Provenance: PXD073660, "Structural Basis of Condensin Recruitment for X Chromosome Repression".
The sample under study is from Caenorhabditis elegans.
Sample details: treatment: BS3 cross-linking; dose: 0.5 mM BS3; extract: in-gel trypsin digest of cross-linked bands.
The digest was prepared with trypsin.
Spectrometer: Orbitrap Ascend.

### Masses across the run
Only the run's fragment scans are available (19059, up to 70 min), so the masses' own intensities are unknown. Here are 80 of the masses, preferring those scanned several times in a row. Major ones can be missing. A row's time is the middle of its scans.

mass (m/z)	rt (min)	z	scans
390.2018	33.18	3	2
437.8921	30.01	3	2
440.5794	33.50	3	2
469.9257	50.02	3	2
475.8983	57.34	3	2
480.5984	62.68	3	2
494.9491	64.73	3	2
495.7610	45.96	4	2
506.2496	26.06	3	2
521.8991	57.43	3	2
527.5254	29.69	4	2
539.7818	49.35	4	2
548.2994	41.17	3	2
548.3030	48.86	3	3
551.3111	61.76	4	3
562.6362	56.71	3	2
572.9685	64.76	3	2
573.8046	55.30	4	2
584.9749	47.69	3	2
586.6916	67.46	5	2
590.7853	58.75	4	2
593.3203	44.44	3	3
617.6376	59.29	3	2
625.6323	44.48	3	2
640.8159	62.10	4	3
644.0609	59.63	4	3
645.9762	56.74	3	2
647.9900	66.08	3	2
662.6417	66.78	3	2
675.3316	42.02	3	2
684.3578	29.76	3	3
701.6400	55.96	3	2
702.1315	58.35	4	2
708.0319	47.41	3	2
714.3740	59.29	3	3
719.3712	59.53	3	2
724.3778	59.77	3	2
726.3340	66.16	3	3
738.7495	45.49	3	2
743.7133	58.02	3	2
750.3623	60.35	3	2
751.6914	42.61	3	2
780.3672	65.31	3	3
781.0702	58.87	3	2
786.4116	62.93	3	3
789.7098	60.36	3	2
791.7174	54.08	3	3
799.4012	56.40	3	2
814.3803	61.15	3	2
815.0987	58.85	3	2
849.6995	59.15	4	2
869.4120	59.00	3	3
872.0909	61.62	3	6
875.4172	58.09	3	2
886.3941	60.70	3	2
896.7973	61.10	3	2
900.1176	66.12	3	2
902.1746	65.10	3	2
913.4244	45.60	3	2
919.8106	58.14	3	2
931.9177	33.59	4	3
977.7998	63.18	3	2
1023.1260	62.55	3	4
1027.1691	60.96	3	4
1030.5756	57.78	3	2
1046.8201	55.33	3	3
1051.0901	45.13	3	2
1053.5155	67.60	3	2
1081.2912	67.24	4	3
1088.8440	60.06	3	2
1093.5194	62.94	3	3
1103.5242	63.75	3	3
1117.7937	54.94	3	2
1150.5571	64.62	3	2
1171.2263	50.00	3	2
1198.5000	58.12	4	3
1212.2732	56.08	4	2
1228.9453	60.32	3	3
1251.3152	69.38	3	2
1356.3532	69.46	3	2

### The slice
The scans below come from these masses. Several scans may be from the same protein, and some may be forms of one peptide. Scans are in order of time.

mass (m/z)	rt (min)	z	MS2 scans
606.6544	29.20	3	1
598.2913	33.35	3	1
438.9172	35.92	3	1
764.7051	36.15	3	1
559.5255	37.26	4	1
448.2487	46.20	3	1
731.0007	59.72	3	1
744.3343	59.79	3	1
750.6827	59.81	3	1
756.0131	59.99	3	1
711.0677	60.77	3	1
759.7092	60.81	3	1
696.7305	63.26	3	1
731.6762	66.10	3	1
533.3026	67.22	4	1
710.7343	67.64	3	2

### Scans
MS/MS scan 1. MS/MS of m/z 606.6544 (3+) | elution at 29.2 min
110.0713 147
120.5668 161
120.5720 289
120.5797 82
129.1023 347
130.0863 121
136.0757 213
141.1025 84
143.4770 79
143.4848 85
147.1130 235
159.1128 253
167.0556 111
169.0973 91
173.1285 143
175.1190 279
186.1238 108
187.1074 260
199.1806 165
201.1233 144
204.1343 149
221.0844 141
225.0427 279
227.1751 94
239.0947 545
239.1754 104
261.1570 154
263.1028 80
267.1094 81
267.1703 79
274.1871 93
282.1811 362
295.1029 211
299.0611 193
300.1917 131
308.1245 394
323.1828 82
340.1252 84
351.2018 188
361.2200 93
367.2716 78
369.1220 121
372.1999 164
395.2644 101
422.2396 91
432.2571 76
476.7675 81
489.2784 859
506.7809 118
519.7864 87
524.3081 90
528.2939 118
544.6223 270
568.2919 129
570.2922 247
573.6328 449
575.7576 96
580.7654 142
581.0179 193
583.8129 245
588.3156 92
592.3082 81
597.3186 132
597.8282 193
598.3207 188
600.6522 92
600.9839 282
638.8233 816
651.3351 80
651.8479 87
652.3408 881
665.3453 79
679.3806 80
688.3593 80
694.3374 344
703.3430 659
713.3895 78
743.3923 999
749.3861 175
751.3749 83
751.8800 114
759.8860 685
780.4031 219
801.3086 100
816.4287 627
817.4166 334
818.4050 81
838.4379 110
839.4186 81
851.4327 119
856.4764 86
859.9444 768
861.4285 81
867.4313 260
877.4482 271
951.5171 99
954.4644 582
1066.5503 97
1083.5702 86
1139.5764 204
Best candidate: VSLLEHK(+57.02)SSQYGASVR (probable, 90%)
Protein: Chromosome condensation protein dpy-27 (dpy-27, P48996)
Identified fragments: 110.0713 -> Imm-H, 136.0757 -> Imm-Y, 159.1128 -> a2, 169.0973 -> b2-H2O, 173.1285 -> internal-SL-CO, 175.1190 -> y1, 187.1074 -> b2, 199.1806 -> internal-LL-CO, 201.1233 -> internal-SL, 227.1751 -> internal-LL, 267.1094 -> internal-EH, 274.1871 -> y2, 282.1811 -> b3-H2O, 300.1917 -> b3, 323.1828 -> internal-HK(+57.02), 361.2200 -> y3, 395.2644 -> b4-H2O, 432.2571 -> y4, 489.2784 -> y5, 519.7864 -> b9++, 524.3081 -> b5-H2O, 544.6223 -> y14+++, 570.2922 -> y10++, 573.6328 -> y15+++, 583.8129 -> b10++, 600.6522 -> precursor-H2O+++, 600.9839 -> precursor-NH3+++, 638.8233 -> y11++, 652.3408 -> y6, 665.3453 -> b11++, 679.3806 -> b6, 694.3374 -> y12-H2O++, 703.3430 -> y12++, 751.3749 -> y13-NH3++, 751.8800 -> y13-NH3++ 13C, 759.8860 -> y13++, 780.4031 -> y7, 816.4287 -> y14++, 851.4327 -> y15-NH3++, 859.9444 -> y15++, 867.4313 -> y8, 951.5171 -> b8, 954.4644 -> y9, 1139.5764 -> y10

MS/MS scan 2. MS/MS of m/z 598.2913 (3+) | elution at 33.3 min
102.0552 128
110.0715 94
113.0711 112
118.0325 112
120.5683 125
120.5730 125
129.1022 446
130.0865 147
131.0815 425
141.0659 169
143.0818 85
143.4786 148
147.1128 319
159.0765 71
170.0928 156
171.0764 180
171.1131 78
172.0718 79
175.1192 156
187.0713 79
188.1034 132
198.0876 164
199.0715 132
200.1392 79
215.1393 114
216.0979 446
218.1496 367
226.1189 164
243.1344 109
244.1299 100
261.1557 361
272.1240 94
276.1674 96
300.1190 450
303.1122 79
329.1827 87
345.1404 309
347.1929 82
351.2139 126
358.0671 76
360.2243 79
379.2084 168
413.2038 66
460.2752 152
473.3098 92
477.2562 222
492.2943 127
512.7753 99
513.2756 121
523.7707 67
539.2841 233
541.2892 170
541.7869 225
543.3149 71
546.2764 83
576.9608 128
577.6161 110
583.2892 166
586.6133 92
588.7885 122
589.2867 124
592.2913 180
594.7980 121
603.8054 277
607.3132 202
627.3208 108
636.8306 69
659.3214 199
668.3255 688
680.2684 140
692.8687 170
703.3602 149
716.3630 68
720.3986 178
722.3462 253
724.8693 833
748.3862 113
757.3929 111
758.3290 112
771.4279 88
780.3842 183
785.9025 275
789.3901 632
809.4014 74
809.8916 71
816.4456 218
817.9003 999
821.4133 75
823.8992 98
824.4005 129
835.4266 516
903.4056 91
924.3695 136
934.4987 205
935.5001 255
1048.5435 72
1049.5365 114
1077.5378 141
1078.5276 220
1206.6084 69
Best candidate: (+57.02)-TGELEENKDIM(+15.99)LEAK (favoured, 80%); alternatively something unlisted (outside chance, 20%)
Protein: Chromosome condensation protein dpy-27 (dpy-27, P48996), if the peptide is right
Identified fragments: 102.0552 -> Imm-E, 129.1022 -> y1-H2O, 130.0865 -> y1-NH3, 131.0815 -> a1, 147.1128 -> y1, 159.0765 -> b1, 187.0713 -> internal-GE, 188.1034 -> a2, 198.0876 -> b2-H2O, 200.1392 -> y2-H2O, 215.1393 -> internal-EL-CO, 216.0979 -> b2, 218.1496 -> y2, 243.1344 -> internal-EL, 244.1299 -> internal-KD, 329.1827 -> y3-H2O, 345.1404 -> b3, 347.1929 -> y3, 460.2752 -> y4, 539.2841 -> y9++, 543.3149 -> y5-CH4SO, 576.9608 -> precursor-CH4SO+++, 592.2913 -> precursor-H2O+++, 594.7980 -> y10-H2O++, 603.8054 -> y10++, 607.3132 -> y5, 659.3214 -> y11-H2O++, 668.3255 -> y11++, 692.8687 -> y12-CH4SO++, 720.3986 -> y6, 724.8693 -> y12++, 757.3929 -> y13-CH4SO++, 771.4279 -> y7-CH4SO, 780.3842 -> y13-H2O++, 785.9025 -> y14-CH4SO++, 789.3901 -> y13++, 817.9003 -> y14++, 835.4266 -> y7, 1206.6084 -> y10

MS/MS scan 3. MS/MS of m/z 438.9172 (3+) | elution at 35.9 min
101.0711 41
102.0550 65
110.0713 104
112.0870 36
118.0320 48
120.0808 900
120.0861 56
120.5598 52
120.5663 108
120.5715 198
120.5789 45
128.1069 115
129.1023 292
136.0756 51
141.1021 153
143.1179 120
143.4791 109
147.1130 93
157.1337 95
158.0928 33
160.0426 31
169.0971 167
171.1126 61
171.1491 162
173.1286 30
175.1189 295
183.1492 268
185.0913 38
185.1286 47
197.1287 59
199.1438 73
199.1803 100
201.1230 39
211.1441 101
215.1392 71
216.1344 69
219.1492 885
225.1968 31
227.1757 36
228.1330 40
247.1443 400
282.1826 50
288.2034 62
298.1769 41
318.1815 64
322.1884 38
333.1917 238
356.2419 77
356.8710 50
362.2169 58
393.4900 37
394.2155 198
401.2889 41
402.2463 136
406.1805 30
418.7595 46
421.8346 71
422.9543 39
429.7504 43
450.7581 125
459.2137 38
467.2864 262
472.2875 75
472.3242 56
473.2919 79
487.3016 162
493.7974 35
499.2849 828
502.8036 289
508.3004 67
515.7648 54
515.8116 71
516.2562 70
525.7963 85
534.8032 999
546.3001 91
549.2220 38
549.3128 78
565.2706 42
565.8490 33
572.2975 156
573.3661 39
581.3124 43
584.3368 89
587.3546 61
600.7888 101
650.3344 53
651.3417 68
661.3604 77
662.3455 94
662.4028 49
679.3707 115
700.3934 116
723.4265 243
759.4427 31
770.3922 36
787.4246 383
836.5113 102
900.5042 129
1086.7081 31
Best candidate: FVAPISKLM(+15.99)HR (secure, 99%)
Protein: Chromosome condensation protein dpy-27 (dpy-27, P48996)
Identified fragments: 110.0713 -> Imm-H, 112.0870 -> Imm-R-NH3, 120.0808 -> Imm-F, 141.1021 -> internal-AP-CO, 143.1179 -> internal-VA-CO, 158.0928 -> y1-NH3, 169.0971 -> internal-AP, 171.1126 -> internal-VA, 173.1286 -> internal-IS-CO, 175.1189 -> y1, 183.1492 -> internal-PI-CO, 201.1230 -> internal-IS, 211.1441 -> internal-PI, 216.1344 -> internal-SK, 219.1492 -> a2, 247.1443 -> b2, 282.1826 -> internal-API, 298.1769 -> internal-PIS, 318.1815 -> b3, 333.1917 -> y8+++, 356.8710 -> y9+++, 362.2169 -> y6-CH4SO++, 394.2155 -> y6++, 418.7595 -> y7-CH4SO++, 450.7581 -> y7++, 459.2137 -> y3, 467.2864 -> y8-CH4SO++, 499.2849 -> y8++, 502.8036 -> y9-CH4SO++, 508.3004 -> y4-CH4SO, 525.7963 -> y9-H2O++, 534.8032 -> y9++, 572.2975 -> y4, 584.3368 -> y10++, 700.3934 -> y5, 723.4265 -> y6-CH4SO, 770.3922 -> y6-NH3, 787.4246 -> y6, 836.5113 -> y7-CH4SO, 900.5042 -> y7

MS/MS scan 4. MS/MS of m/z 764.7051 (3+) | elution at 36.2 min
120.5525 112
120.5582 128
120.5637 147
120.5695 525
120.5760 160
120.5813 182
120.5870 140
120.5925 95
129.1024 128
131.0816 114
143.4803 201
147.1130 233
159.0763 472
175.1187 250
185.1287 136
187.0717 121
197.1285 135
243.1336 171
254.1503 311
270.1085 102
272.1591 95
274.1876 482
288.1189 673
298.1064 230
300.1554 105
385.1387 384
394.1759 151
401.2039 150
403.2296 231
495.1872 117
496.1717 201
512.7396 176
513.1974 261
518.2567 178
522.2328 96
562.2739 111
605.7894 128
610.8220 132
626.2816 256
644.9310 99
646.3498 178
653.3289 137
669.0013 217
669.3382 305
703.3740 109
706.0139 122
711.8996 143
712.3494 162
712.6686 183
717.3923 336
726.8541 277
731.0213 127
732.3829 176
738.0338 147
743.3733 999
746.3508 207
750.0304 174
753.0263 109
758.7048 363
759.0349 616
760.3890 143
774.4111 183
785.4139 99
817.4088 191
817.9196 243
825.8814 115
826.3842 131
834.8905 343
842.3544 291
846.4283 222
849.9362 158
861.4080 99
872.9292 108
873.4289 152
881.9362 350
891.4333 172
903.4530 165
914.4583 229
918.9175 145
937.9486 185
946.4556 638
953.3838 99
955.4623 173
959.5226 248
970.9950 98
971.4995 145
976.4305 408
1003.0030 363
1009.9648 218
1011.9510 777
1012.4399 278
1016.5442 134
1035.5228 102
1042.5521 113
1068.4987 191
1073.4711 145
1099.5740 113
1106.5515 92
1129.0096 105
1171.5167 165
Best candidate: TGELEENK(+57.02)DIM(+15.99)LEAKDEVR (uncertain, 50%); alternatively TGELEENKD(+57.02)IM(+15.99)LEAKDEVR (outside chance, 20%); alternatively something unlisted (outside chance, 30%)
The peaks do not settle the modification site.
Protein: Chromosome condensation protein dpy-27 (dpy-27, P48996), if the peptide is right
Identified fragments (top candidate): 131.0816 -> a2, 159.0763 -> b2, 175.1187 -> y1, 270.1085 -> b3-H2O, 274.1876 -> y2, 288.1189 -> b3, 300.1554 -> internal-GEL, 401.2039 -> b4, 403.2296 -> y3, 518.2567 -> y4, 646.3498 -> y5, 669.0013 -> y16+++, 669.3382 -> y16+++ 13C, 717.3923 -> y6, 731.0213 -> y18+++, 743.3733 -> precursor-CH4SO+++, 758.7048 -> precursor-H2O+++, 759.0349 -> precursor-NH3+++, 760.3890 -> y12++, 785.4139 -> y13-CH4SO++, 817.4088 -> y13++, 846.4283 -> y7, 849.9362 -> y14-CH4SO++, 872.9292 -> y14-H2O++, 873.4289 -> y14-NH3++, 881.9362 -> y14++, 914.4583 -> y15-CH4SO++, 937.9486 -> y15-NH3++, 946.4556 -> y15++, 959.5226 -> y8, 970.9950 -> y16-CH4SO++, 971.4995 -> y16-CH4SO++ 13C, 1003.0030 -> y16++, 1009.9648 -> b17++, 1042.5521 -> y9-CH4SO, 1073.4711 -> b9, 1106.5515 -> y9

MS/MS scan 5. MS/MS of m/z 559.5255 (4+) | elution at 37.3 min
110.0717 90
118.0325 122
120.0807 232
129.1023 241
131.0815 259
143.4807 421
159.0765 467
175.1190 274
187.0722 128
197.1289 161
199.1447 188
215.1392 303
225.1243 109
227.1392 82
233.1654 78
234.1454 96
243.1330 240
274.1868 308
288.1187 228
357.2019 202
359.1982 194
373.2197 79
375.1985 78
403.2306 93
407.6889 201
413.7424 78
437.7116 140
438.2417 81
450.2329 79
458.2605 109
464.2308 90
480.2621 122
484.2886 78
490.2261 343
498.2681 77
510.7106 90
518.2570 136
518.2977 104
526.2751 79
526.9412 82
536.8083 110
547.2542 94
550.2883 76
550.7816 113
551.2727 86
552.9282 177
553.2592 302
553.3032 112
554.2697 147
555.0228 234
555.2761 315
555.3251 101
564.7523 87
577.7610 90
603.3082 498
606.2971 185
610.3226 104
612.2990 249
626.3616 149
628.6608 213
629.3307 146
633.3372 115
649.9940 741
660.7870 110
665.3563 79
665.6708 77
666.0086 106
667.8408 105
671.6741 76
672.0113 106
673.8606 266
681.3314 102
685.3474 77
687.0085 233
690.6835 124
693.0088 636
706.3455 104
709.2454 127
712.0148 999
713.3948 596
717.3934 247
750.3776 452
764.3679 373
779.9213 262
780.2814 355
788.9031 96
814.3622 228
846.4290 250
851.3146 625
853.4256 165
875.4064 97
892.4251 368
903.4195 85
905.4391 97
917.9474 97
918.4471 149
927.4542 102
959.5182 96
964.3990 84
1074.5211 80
Best candidate: TGELEENKDIM(+15.99)LEAKDEVR (secure, 99%)
Protein: Chromosome condensation protein dpy-27 (dpy-27, P48996)
Identified fragments: 131.0815 -> a2, 159.0765 -> b2, 175.1190 -> y1, 274.1868 -> y2, 288.1187 -> b3, 359.1982 -> y6++, 403.2306 -> y3, 480.2621 -> y8++, 518.2570 -> y4, 526.2751 -> y13+++, 555.0228 -> precursor-H2O++++, 555.2761 -> precursor-H2O++++ 13C, 610.3226 -> y10++, 612.2990 -> y15+++, 629.3307 -> y5-NH3, 649.9940 -> y16+++, 667.8408 -> y11++, 693.0088 -> y17+++, 712.0148 -> y18+++, 717.3934 -> y6, 788.9031 -> y13++, 846.4290 -> y7, 853.4256 -> y14++, 917.9474 -> y15++, 918.4471 -> y15++ 13C, 959.5182 -> y8

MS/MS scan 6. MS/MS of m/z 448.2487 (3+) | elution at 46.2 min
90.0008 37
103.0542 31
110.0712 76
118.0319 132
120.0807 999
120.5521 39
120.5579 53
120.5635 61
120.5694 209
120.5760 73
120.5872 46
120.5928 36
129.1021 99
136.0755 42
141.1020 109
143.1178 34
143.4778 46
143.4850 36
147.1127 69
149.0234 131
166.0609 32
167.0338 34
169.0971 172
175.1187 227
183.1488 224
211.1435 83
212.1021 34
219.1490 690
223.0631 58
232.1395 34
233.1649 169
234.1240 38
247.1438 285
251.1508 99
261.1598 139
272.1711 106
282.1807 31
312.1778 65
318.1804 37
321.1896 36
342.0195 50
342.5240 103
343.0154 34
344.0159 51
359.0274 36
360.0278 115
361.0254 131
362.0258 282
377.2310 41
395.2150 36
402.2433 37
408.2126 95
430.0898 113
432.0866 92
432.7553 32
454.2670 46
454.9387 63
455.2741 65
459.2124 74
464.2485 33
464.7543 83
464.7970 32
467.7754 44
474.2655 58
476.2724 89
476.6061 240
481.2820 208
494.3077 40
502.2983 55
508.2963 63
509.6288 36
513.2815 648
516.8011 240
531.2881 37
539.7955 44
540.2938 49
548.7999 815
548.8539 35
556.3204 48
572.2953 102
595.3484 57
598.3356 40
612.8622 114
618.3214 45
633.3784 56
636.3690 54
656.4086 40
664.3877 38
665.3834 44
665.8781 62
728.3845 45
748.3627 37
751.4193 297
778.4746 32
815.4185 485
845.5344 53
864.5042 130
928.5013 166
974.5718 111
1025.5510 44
Relative to scan 3, this peptide measures about 27.99 Da heavier. Recurring here: that scan's b2, b3, y1, y3 and y4. Moved by the same mass, divided by the ion's charge: that scan's y5 to 728.3845, y6 to 815.4185, y6++ to 408.2126, y7 to 928.5013, y7++ to 464.7543.
Best candidate: FVAPISK(+27.99)LM(+15.99)HR (probable, 85%); alternatively something unlisted (outside chance, 15%)
Protein: Chromosome condensation protein dpy-27 (dpy-27, P48996)
Identified fragments: 110.0712 -> Imm-H, 120.0807 -> Imm-F, 141.1020 -> internal-AP-CO, 169.0971 -> internal-AP, 175.1187 -> y1, 183.1488 -> internal-PI-CO, 211.1435 -> internal-PI, 219.1490 -> a2, 247.1438 -> b2, 282.1807 -> internal-API, 312.1778 -> y2, 318.1804 -> b3, 342.5240 -> y8+++, 395.2150 -> y3-CH4SO, 408.2126 -> y6++, 432.7553 -> y7-CH4SO++, 454.2670 -> internal-PISK(+27.99), 459.2124 -> y3, 464.7543 -> y7++, 481.2820 -> y8-CH4SO++, 508.2963 -> y4-CH4SO, 513.2815 -> y8++, 516.8011 -> y9-CH4SO++, 539.7955 -> y9-H2O++, 540.2938 -> y9-H2O++ 13C, 548.7999 -> y9++, 572.2953 -> y4, 598.3356 -> y10++, 664.3877 -> y5-CH4SO, 728.3845 -> y5, 751.4193 -> y6-CH4SO, 815.4185 -> y6, 864.5042 -> y7-CH4SO, 928.5013 -> y7, 1025.5510 -> y8

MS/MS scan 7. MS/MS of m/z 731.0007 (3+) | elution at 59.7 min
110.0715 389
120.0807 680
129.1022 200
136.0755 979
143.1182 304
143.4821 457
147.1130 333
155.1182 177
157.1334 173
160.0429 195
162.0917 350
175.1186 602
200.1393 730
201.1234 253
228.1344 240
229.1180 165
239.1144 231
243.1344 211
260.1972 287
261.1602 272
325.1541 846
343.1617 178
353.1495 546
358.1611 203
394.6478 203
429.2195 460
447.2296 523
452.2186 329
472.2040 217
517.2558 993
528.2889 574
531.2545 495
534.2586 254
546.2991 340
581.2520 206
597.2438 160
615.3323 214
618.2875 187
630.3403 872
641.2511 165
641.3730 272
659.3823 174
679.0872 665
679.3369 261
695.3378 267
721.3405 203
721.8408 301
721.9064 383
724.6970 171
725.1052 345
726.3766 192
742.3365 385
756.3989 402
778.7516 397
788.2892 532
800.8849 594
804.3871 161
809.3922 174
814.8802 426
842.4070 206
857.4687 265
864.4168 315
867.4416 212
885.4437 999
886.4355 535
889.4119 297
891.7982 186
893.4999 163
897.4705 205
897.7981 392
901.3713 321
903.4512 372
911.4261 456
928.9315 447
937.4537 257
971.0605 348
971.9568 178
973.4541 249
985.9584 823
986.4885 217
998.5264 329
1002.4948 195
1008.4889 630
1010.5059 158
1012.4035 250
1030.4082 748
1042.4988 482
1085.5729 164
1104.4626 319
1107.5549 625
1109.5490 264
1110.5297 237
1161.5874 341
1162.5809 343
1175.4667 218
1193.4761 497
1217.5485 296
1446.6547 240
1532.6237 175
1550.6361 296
Best candidate: not identified

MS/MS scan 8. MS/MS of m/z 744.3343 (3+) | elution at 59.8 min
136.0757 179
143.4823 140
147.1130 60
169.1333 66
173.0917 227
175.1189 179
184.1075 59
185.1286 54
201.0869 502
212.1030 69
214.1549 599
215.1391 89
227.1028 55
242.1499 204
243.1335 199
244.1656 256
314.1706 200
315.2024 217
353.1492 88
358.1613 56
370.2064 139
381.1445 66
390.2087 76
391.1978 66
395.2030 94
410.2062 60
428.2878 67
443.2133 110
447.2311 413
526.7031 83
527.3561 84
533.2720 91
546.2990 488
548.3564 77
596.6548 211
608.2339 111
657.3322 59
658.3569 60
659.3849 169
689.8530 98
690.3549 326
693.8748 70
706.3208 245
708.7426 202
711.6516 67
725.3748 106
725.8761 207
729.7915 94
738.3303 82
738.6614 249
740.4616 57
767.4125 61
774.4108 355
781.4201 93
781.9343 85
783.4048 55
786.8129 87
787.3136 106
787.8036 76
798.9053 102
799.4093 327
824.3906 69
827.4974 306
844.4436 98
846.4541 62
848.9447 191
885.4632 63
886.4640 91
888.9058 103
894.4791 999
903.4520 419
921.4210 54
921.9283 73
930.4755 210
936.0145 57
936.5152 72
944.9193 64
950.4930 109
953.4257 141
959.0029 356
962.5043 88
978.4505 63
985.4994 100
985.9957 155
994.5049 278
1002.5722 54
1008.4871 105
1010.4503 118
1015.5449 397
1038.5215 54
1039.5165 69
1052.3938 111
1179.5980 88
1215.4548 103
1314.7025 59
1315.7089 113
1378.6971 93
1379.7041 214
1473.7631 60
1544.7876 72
Best candidate: NPNEEGM(+15.99)LEYIEDIVGTNR plus a sodium ion in place of a proton (+21.982 Da), site not determined (probable, 90%)
Protein: Chromosome condensation protein dpy-27 (dpy-27, P48996)
Identified fragments: 136.0757 -> Imm-Y, 175.1189 -> y1, 184.1075 -> a2, 212.1030 -> b2, 358.1613 -> internal-IED, 390.2087 -> y3, 447.2311 -> y4, 546.2990 -> y5, 659.3849 -> y6, 706.3208 -> y18+++, 738.3303 -> precursor-H2O+++, 738.6614 -> precursor-NH3+++, 774.4108 -> y7, 824.3906 -> y14++, 888.9058 -> y15++, 903.4520 -> y8, 944.9193 -> y16-NH3++, 953.4257 -> y16++, 978.4505 -> y17-CH4SO++, 1010.4503 -> y17++, 1052.3938 -> b9, 1179.5980 -> y10, 1215.4548 -> b10

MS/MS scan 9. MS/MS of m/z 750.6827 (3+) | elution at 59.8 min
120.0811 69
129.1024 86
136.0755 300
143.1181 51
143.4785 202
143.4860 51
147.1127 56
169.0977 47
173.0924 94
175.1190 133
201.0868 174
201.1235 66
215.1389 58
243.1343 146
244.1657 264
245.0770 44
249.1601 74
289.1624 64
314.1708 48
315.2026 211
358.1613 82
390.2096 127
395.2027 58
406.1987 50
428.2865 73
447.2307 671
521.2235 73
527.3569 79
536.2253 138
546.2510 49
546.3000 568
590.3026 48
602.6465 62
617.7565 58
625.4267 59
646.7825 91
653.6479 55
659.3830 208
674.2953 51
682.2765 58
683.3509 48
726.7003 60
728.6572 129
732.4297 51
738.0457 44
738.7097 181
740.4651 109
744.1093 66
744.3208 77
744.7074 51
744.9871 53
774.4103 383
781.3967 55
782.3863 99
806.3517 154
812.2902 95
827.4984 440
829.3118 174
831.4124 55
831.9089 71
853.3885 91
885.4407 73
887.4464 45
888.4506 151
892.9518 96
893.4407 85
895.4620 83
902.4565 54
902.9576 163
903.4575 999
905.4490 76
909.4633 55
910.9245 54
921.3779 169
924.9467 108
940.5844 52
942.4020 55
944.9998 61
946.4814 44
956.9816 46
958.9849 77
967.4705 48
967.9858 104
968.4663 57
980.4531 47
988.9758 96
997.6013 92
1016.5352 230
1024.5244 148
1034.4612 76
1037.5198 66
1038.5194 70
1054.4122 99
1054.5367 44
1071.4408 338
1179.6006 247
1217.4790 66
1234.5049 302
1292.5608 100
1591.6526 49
Best candidate: NPNE(+57.02)EGMLEYIEDIVGTNR (outside chance, 30%); alternatively NPNEE(+57.02)GMLEYIEDIVGTNR (outside chance, 30%); alternatively NPNEEGM(+57.02)LEYIEDIVGTNR (outside chance, 15%); alternatively something unlisted (outside chance, 25%)
The peaks do not settle the modification site.
Protein: Chromosome condensation protein dpy-27 (dpy-27, P48996), if the peptide is right
Identified fragments (top candidate): 136.0755 -> Imm-Y, 175.1190 -> y1, 215.1389 -> internal-LE-CO, 243.1343 -> internal-LE, 245.0770 -> internal-ED, 289.1624 -> y2, 358.1613 -> internal-IED, 390.2096 -> y3, 406.1987 -> internal-LEY, 447.2307 -> y4, 521.2235 -> internal-YIED, 546.3000 -> y5, 590.3026 -> y10++, 659.3830 -> y6, 774.4103 -> y7, 812.2902 -> b7-NH3, 829.3118 -> b7, 885.4407 -> y8-H2O, 903.4575 -> y8, 942.4020 -> b8, 1016.5352 -> y9, 1054.4122 -> b9-NH3, 1071.4408 -> b9, 1179.6006 -> y10, 1217.4790 -> b10-NH3, 1234.5049 -> b10, 1591.6526 -> b13

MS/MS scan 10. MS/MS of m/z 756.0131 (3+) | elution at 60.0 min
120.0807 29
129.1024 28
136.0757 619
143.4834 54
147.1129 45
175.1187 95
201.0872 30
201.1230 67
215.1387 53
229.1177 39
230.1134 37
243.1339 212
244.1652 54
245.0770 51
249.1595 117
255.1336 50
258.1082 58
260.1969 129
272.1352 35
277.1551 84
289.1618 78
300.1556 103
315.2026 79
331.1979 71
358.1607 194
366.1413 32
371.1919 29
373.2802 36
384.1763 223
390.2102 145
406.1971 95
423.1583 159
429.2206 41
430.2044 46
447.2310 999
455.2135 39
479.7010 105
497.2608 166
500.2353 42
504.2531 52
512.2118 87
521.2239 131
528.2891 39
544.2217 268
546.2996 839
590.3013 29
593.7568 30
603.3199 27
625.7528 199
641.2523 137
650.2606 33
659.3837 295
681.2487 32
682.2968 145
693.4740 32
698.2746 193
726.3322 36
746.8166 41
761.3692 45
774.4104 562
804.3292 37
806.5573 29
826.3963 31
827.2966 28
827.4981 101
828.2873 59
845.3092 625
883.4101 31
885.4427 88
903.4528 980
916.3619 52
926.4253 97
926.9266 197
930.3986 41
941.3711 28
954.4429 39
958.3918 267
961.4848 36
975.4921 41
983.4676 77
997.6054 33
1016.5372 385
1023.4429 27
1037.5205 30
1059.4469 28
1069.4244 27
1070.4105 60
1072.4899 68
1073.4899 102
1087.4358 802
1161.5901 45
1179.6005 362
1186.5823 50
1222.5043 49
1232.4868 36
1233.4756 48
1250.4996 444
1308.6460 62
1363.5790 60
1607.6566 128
Best candidate: NPNE(+57.02)EGM(+15.99)LEYIEDIVGTNR (outside chance, 20%); alternatively (+57.02)-NPNEEGM(+15.99)LEYIEDIVGTNR (outside chance, 5%); alternatively something unlisted (favoured, 75%)
The peaks do not settle the modification site.
Protein: Chromosome condensation protein dpy-27 (dpy-27, P48996), if the peptide is right
Identified fragments (top candidate): 136.0757 -> Imm-Y, 175.1187 -> y1, 201.1230 -> internal-DI-CO, 215.1387 -> internal-LE-CO, 229.1177 -> internal-DI, 243.1339 -> internal-LE, 245.0770 -> internal-ED, 249.1595 -> internal-YI-CO, 272.1352 -> y2-NH3, 277.1551 -> internal-YI, 289.1618 -> y2, 358.1607 -> internal-IED, 390.2102 -> y3, 406.1971 -> internal-LEY, 429.2206 -> y4-H2O, 430.2044 -> y4-NH3, 447.2310 -> y4, 512.2118 -> b4, 521.2239 -> internal-YIED, 528.2891 -> y5-H2O, 546.2996 -> y5, 590.3013 -> y10++, 641.2523 -> b5, 659.3837 -> y6, 681.2487 -> b6-NH3, 698.2746 -> b6, 774.4104 -> y7, 827.2966 -> b7-H2O, 828.2873 -> b7-NH3, 845.3092 -> b7, 885.4427 -> y8-H2O, 903.4528 -> y8, 930.3986 -> a8, 941.3711 -> b8-NH3, 958.3918 -> b8, 1016.5372 -> y9, 1023.4429 -> b9-CH4SO, 1059.4469 -> a9, 1069.4244 -> b9-H2O, 1070.4105 -> b9-NH3, 1087.4358 -> b9, 1161.5901 -> y10-H2O, 1179.6005 -> y10, 1222.5043 -> a10, 1232.4868 -> b10-H2O, 1233.4756 -> b10-NH3, 1250.4996 -> b10, 1308.6460 -> y11, 1363.5790 -> b11, 1607.6566 -> b13

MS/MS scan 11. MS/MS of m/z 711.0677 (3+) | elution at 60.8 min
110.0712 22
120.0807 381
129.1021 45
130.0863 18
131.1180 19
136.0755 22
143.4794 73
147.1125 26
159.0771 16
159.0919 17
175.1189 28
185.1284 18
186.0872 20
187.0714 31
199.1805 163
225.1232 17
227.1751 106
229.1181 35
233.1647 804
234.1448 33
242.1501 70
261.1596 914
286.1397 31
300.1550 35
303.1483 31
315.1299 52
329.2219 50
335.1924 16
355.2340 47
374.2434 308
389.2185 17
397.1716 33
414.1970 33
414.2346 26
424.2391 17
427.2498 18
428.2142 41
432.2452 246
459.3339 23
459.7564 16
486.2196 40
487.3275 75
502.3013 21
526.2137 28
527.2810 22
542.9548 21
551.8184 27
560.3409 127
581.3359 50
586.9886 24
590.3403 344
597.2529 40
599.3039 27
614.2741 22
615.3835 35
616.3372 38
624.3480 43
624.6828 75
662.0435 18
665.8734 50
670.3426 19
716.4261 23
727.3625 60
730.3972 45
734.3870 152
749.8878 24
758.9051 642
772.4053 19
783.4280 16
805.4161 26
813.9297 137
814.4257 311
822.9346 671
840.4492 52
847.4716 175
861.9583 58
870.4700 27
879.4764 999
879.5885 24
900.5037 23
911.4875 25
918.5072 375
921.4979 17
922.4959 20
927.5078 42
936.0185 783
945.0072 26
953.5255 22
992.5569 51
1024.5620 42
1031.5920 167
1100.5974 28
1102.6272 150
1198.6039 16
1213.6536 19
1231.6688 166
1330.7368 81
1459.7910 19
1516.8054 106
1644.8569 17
Best candidate: unassigned

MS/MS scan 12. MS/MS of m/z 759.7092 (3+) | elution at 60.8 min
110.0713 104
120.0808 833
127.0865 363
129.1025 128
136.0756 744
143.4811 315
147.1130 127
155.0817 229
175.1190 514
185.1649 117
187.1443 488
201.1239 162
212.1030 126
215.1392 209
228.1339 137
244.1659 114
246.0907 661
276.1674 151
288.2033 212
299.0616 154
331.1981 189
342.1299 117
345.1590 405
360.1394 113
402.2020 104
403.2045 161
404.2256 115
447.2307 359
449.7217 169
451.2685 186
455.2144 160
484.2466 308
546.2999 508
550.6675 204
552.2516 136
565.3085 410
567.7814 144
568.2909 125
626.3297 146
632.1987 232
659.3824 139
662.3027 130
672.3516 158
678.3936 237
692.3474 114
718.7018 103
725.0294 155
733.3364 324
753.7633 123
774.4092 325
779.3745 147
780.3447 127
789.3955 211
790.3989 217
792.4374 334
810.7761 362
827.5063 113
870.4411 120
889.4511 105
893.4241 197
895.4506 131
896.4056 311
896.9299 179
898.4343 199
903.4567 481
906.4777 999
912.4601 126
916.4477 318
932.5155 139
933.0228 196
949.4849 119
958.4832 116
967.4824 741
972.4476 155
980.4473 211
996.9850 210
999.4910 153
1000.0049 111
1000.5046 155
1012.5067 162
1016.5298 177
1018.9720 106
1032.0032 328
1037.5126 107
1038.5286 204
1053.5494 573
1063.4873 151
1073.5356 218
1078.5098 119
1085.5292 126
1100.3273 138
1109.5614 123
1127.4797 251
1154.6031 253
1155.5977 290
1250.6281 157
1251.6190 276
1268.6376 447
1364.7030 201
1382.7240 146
Best candidate: (+43.01)-AMVIGM(+15.99)AYLNTFNNLNYLR (probable, 85%); alternatively something unlisted (outside chance, 15%)
Protein: Chromosome condensation protein dpy-27 (dpy-27, P48996)
Identified fragments: 120.0808 -> Imm-F, 136.0756 -> Imm-Y, 175.1190 -> y1, 246.0907 -> b2, 288.2033 -> y2, 345.1590 -> b3, 451.2685 -> y3, 565.3085 -> y4, 662.3027 -> b6, 678.3936 -> y5, 733.3364 -> b7, 792.4374 -> y6, 889.4511 -> y7-NH3, 896.4056 -> b8, 906.4777 -> y7, 1016.5298 -> y17++, 1053.5494 -> y8, 1073.5356 -> y18-NH3++, 1154.6031 -> y9, 1155.5977 -> y9 13C, 1250.6281 -> y10-H2O, 1251.6190 -> y10-NH3, 1268.6376 -> y10, 1364.7030 -> y11-NH3

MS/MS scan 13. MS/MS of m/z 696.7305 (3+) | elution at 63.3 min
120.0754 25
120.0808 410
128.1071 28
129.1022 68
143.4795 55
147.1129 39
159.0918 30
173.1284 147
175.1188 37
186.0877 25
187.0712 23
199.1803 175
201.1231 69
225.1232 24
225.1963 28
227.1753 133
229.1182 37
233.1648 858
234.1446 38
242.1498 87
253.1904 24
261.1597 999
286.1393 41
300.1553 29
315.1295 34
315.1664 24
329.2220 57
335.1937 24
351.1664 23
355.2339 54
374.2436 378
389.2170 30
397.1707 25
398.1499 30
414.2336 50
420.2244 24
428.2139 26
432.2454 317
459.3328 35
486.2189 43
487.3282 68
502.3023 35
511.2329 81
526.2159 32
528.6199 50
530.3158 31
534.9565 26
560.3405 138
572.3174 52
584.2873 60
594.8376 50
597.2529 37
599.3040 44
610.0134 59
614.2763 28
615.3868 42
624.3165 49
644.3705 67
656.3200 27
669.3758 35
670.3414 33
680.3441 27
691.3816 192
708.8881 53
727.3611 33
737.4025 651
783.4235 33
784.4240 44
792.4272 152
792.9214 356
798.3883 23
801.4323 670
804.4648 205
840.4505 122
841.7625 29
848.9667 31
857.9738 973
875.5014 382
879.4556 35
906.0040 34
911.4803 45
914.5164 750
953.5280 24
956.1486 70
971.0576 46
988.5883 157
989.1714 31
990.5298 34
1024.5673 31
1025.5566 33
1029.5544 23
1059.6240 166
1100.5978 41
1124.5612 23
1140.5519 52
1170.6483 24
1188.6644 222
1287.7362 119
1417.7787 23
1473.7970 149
Best candidate: FLILQGEVEAIALMKPTSK (secure, 99%)
Protein: Chromosome condensation protein dpy-27 (dpy-27, P48996)
Identified fragments: 120.0808 -> Imm-F, 129.1022 -> y1-H2O, 147.1129 -> y1, 186.0877 -> internal-QG, 187.0712 -> internal-GE, 199.1803 -> internal-LI-CO, 201.1231 -> internal-EV-CO, 227.1753 -> internal-LI, 229.1182 -> internal-EV, 233.1648 -> a2, 234.1446 -> y2, 242.1498 -> internal-LQ, 261.1597 -> b2, 286.1393 -> internal-GEV, 300.1553 -> internal-VEA, 315.1295 -> internal-QGE, 335.1937 -> y3, 355.2339 -> internal-ILQ, 374.2436 -> b3, 414.2336 -> y4-H2O, 428.2139 -> internal-LQGE, 432.2454 -> y4, 459.3328 -> a4, 487.3282 -> b4, 530.3158 -> y10++, 560.3405 -> y5, 572.3174 -> y16+++, 594.8376 -> y11++, 610.0134 -> y17+++, 615.3868 -> b5, 644.3705 -> y12++, 691.3816 -> y6, 708.8881 -> y13++, 737.4025 -> y14++, 784.4240 -> b7-NH3, 792.4272 -> y15-H2O++, 792.9214 -> y15-NH3++, 801.4323 -> y15++, 804.4648 -> y7, 848.9667 -> y16-H2O++, 857.9738 -> y16++, 875.5014 -> y8, 906.0040 -> y17-NH3++, 914.5164 -> y17++, 971.0576 -> y18++, 988.5883 -> y9, 1029.5544 -> b9, 1059.6240 -> y10, 1100.5978 -> b10, 1170.6483 -> y11-H2O, 1188.6644 -> y11, 1287.7362 -> y12, 1473.7970 -> y14

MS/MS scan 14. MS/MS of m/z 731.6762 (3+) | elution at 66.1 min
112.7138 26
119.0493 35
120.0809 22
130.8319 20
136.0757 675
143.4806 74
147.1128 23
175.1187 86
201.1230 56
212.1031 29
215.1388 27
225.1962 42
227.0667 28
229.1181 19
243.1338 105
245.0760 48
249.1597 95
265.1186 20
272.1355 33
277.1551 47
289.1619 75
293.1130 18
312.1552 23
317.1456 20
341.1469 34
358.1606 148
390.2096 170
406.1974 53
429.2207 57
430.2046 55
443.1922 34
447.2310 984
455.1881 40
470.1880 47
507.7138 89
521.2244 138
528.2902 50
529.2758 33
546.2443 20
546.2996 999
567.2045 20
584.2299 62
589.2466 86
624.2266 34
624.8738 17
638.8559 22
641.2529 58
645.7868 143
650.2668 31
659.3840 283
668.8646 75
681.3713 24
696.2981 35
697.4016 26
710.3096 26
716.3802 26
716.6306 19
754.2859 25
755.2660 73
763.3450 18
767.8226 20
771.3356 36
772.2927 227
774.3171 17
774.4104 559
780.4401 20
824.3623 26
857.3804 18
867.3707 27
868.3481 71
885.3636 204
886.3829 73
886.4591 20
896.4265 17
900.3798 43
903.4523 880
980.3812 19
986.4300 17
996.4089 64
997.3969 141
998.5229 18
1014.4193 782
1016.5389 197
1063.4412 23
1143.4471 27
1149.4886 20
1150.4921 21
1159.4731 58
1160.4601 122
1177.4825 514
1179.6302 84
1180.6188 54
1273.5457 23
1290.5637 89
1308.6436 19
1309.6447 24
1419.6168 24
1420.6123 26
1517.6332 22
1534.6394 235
Compared with scan 8, the neutral mass is about 37.97 Da lighter. Shared peaks include that scan's b2, y1, y3, y4, y5, y6, y7 and y8. Moved by the same mass: that scan's b9 to 1014.4193, b10 to 1177.4825.
Best candidate: NPNEEGMLEYIEDIVGTNR (probable, 90%); alternatively PNNEEGMLEYIEDIVGTNR (outside chance, 5%)
These differ by one swap of neighbours.
Protein: Chromosome condensation protein dpy-27 (dpy-27, P48996)
Identified fragments (top candidate): 136.0757 -> Imm-Y, 175.1187 -> y1, 201.1230 -> internal-DI-CO, 212.1031 -> b2, 215.1388 -> internal-LE-CO, 227.0667 -> internal-ED-H2O, 229.1181 -> internal-DI, 243.1338 -> internal-LE, 245.0760 -> internal-ED, 249.1597 -> internal-YI-CO, 265.1186 -> internal-EY-CO, 272.1355 -> y2-NH3, 277.1551 -> internal-YI, 289.1619 -> y2, 293.1130 -> internal-EY, 341.1469 -> internal-PNE, 358.1606 -> internal-IED, 390.2096 -> y3, 406.1974 -> internal-LEY, 429.2207 -> y4-H2O, 430.2046 -> y4-NH3, 447.2310 -> y4, 455.1881 -> b4, 470.1880 -> internal-PNEE, 521.2244 -> internal-YIED, 528.2902 -> y5-H2O, 529.2758 -> y5-NH3, 546.2996 -> y5, 567.2045 -> b5-NH3, 584.2299 -> b5, 624.2266 -> b6-NH3, 641.2529 -> b6, 659.3840 -> y6, 754.2859 -> b7-H2O, 755.2660 -> b7-NH3, 772.2927 -> b7, 774.4104 -> y7, 867.3707 -> b8-H2O, 868.3481 -> b8-NH3, 903.4523 -> y8, 986.4300 -> a9, 996.4089 -> b9-H2O, 997.3969 -> b9-NH3, 998.5229 -> y9-H2O, 1014.4193 -> b9, 1016.5389 -> y9, 1149.4886 -> a10, 1150.4921 -> a10 13C, 1159.4731 -> b10-H2O, 1160.4601 -> b10-NH3, 1177.4825 -> b10, 1273.5457 -> b11-NH3, 1290.5637 -> b11, 1308.6436 -> y11, 1309.6447 -> y11 13C, 1419.6168 -> b12, 1420.6123 -> b12 13C, 1534.6394 -> b13

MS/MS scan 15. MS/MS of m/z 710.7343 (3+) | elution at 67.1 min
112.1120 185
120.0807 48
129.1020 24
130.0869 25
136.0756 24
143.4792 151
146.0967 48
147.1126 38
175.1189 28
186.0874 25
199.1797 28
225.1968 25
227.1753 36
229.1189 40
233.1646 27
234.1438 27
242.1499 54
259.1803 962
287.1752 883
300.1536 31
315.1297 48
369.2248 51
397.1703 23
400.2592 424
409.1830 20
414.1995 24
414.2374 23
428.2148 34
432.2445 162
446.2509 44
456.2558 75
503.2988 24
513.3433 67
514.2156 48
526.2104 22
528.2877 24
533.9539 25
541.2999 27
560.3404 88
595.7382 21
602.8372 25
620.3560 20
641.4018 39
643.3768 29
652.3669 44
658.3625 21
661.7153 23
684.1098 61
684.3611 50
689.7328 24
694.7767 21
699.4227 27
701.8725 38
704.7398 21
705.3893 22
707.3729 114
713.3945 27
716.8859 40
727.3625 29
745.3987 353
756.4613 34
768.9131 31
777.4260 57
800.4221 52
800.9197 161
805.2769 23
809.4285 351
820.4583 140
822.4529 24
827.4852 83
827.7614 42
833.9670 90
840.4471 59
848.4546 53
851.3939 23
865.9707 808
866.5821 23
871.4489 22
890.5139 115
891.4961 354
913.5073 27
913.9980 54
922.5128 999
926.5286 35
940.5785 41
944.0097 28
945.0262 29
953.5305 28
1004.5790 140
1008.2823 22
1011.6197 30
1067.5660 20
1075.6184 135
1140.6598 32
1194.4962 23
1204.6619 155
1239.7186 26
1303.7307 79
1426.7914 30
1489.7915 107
Compared with scan 13, the neutral mass is about 42.01 Da heavier. Shared peaks include that scan's y1, y2, y4 and y5.
Best candidate: (+26.02)-FLILQGEVEAIALM(+15.99)KPTSK (favoured, 80%); alternatively something unlisted (outside chance, 20%)
Protein: Chromosome condensation protein dpy-27 (dpy-27, P48996), if the peptide is right
Identified fragments: 120.0807 -> Imm-F, 129.1020 -> y1-H2O, 130.0869 -> y1-NH3, 146.0967 -> a1, 147.1126 -> y1, 186.0874 -> internal-QG, 199.1797 -> internal-LI-CO, 227.1753 -> internal-LI, 229.1189 -> internal-EV, 234.1438 -> y2, 242.1499 -> internal-LQ, 259.1803 -> a2, 287.1752 -> b2, 300.1536 -> internal-VEA, 315.1297 -> internal-QGE, 400.2592 -> b3, 414.1995 -> internal-QGEV, 414.2374 -> y4-H2O, 428.2148 -> internal-LQGE, 432.2445 -> y4, 446.2509 -> y8++, 513.3433 -> b4, 560.3404 -> y5, 602.8372 -> y11++, 641.4018 -> b5, 643.3768 -> y6-CH4SO, 652.3669 -> y12++, 707.3729 -> y6, 716.8859 -> y13++, 745.3987 -> y14++, 756.4613 -> y7-CH4SO, 777.4260 -> y15-CH4SO++, 800.4221 -> y15-H2O++, 800.9197 -> y15-NH3++, 809.4285 -> y15++, 820.4583 -> y7, 833.9670 -> y16-CH4SO++, 865.9707 -> y16++, 890.5139 -> y17-CH4SO++, 891.4961 -> y8, 913.5073 -> y17-H2O++, 913.9980 -> y17-NH3++, 922.5128 -> y17++, 926.5286 -> b8, 940.5785 -> y9-CH4SO, 1004.5790 -> y9, 1011.6197 -> y10-CH4SO, 1075.6184 -> y10, 1140.6598 -> y11-CH4SO, 1204.6619 -> y11, 1303.7307 -> y12, 1489.7915 -> y14

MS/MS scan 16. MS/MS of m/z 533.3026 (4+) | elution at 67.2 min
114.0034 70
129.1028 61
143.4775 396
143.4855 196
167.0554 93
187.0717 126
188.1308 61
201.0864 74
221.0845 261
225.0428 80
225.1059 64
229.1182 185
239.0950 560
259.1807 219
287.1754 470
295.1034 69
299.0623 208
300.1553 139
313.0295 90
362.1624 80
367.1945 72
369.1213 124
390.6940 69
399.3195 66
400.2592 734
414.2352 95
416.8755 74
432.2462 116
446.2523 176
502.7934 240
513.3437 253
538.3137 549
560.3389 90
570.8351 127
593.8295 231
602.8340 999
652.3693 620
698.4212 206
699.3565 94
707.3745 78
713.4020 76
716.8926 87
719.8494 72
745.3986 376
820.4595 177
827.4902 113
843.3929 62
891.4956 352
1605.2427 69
Best candidate: (+26.02)-FLILQGEVEAIALM(+15.99)KPTSK (probable, 85%); alternatively something unlisted (outside chance, 15%)
Protein: Chromosome condensation protein dpy-27 (dpy-27, P48996)
Identified fragments: 129.1028 -> y1-H2O, 187.0717 -> internal-GE, 201.0864 -> internal-EA, 229.1182 -> internal-EV, 259.1807 -> a2, 287.1754 -> b2, 300.1553 -> internal-VEA, 400.2592 -> b3, 414.2352 -> y4-H2O, 432.2462 -> y4, 446.2523 -> y8++, 502.7934 -> y9++, 513.3437 -> b4, 538.3137 -> y10++, 560.3389 -> y5, 570.8351 -> y11-CH4SO++, 593.8295 -> y11-H2O++, 602.8340 -> y11++, 652.3693 -> y12++, 698.4212 -> b6, 707.3745 -> y6, 713.4020 -> y14-CH4SO++, 716.8926 -> y13++, 745.3986 -> y14++, 820.4595 -> y7, 891.4956 -> y8

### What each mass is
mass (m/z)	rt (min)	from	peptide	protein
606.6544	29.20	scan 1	VSLLEHK(+57.02)SSQYGASVR	dpy-27
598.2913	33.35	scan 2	(+57.02)-TGELEENKDIM(+15.99)LEAK (uncertain)	dpy-27, if the peptide is right
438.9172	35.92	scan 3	FVAPISKLM(+15.99)HR	dpy-27
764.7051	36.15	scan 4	TGELEENK(+57.02)DIM(+15.99)LEAKDEVR (only a guess)	dpy-27, if the peptide is right
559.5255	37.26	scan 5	TGELEENKDIM(+15.99)LEAKDEVR	dpy-27
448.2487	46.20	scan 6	FVAPISK(+27.99)LM(+15.99)HR	dpy-27
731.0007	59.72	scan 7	unknown	-
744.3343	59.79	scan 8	NPNEEGM(+15.99)LEYIEDIVGTNR with a sodium ion in place of a proton (+21.982 Da) (unlocalised)	dpy-27
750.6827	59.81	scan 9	NPNE(+57.02)EGMLEYIEDIVGTNR (only a guess)	dpy-27, if the peptide is right
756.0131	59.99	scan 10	NPNE(+57.02)EGM(+15.99)LEYIEDIVGTNR (only a guess)	dpy-27, if the peptide is right
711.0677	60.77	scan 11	unknown	-
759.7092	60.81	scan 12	(+43.01)-AMVIGM(+15.99)AYLNTFNNLNYLR	dpy-27
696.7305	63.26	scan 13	FLILQGEVEAIALMKPTSK	dpy-27
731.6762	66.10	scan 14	NPNEEGMLEYIEDIVGTNR	dpy-27
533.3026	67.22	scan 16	(+26.02)-FLILQGEVEAIALM(+15.99)KPTSK	dpy-27
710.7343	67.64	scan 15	(+26.02)-FLILQGEVEAIALM(+15.99)KPTSK (uncertain)	dpy-27, if the peptide is right

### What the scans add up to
- Scans 1, 3, 5, 6, 8, 12, 13, 14 and 16: 6 peptides of Chromosome condensation protein dpy-27 (dpy-27, P48996). These scans cover residues 234-298, 310-328 and 354-372 of its 1469 residues. Scans 2, 4, 9, 10 and 15 may belong here too.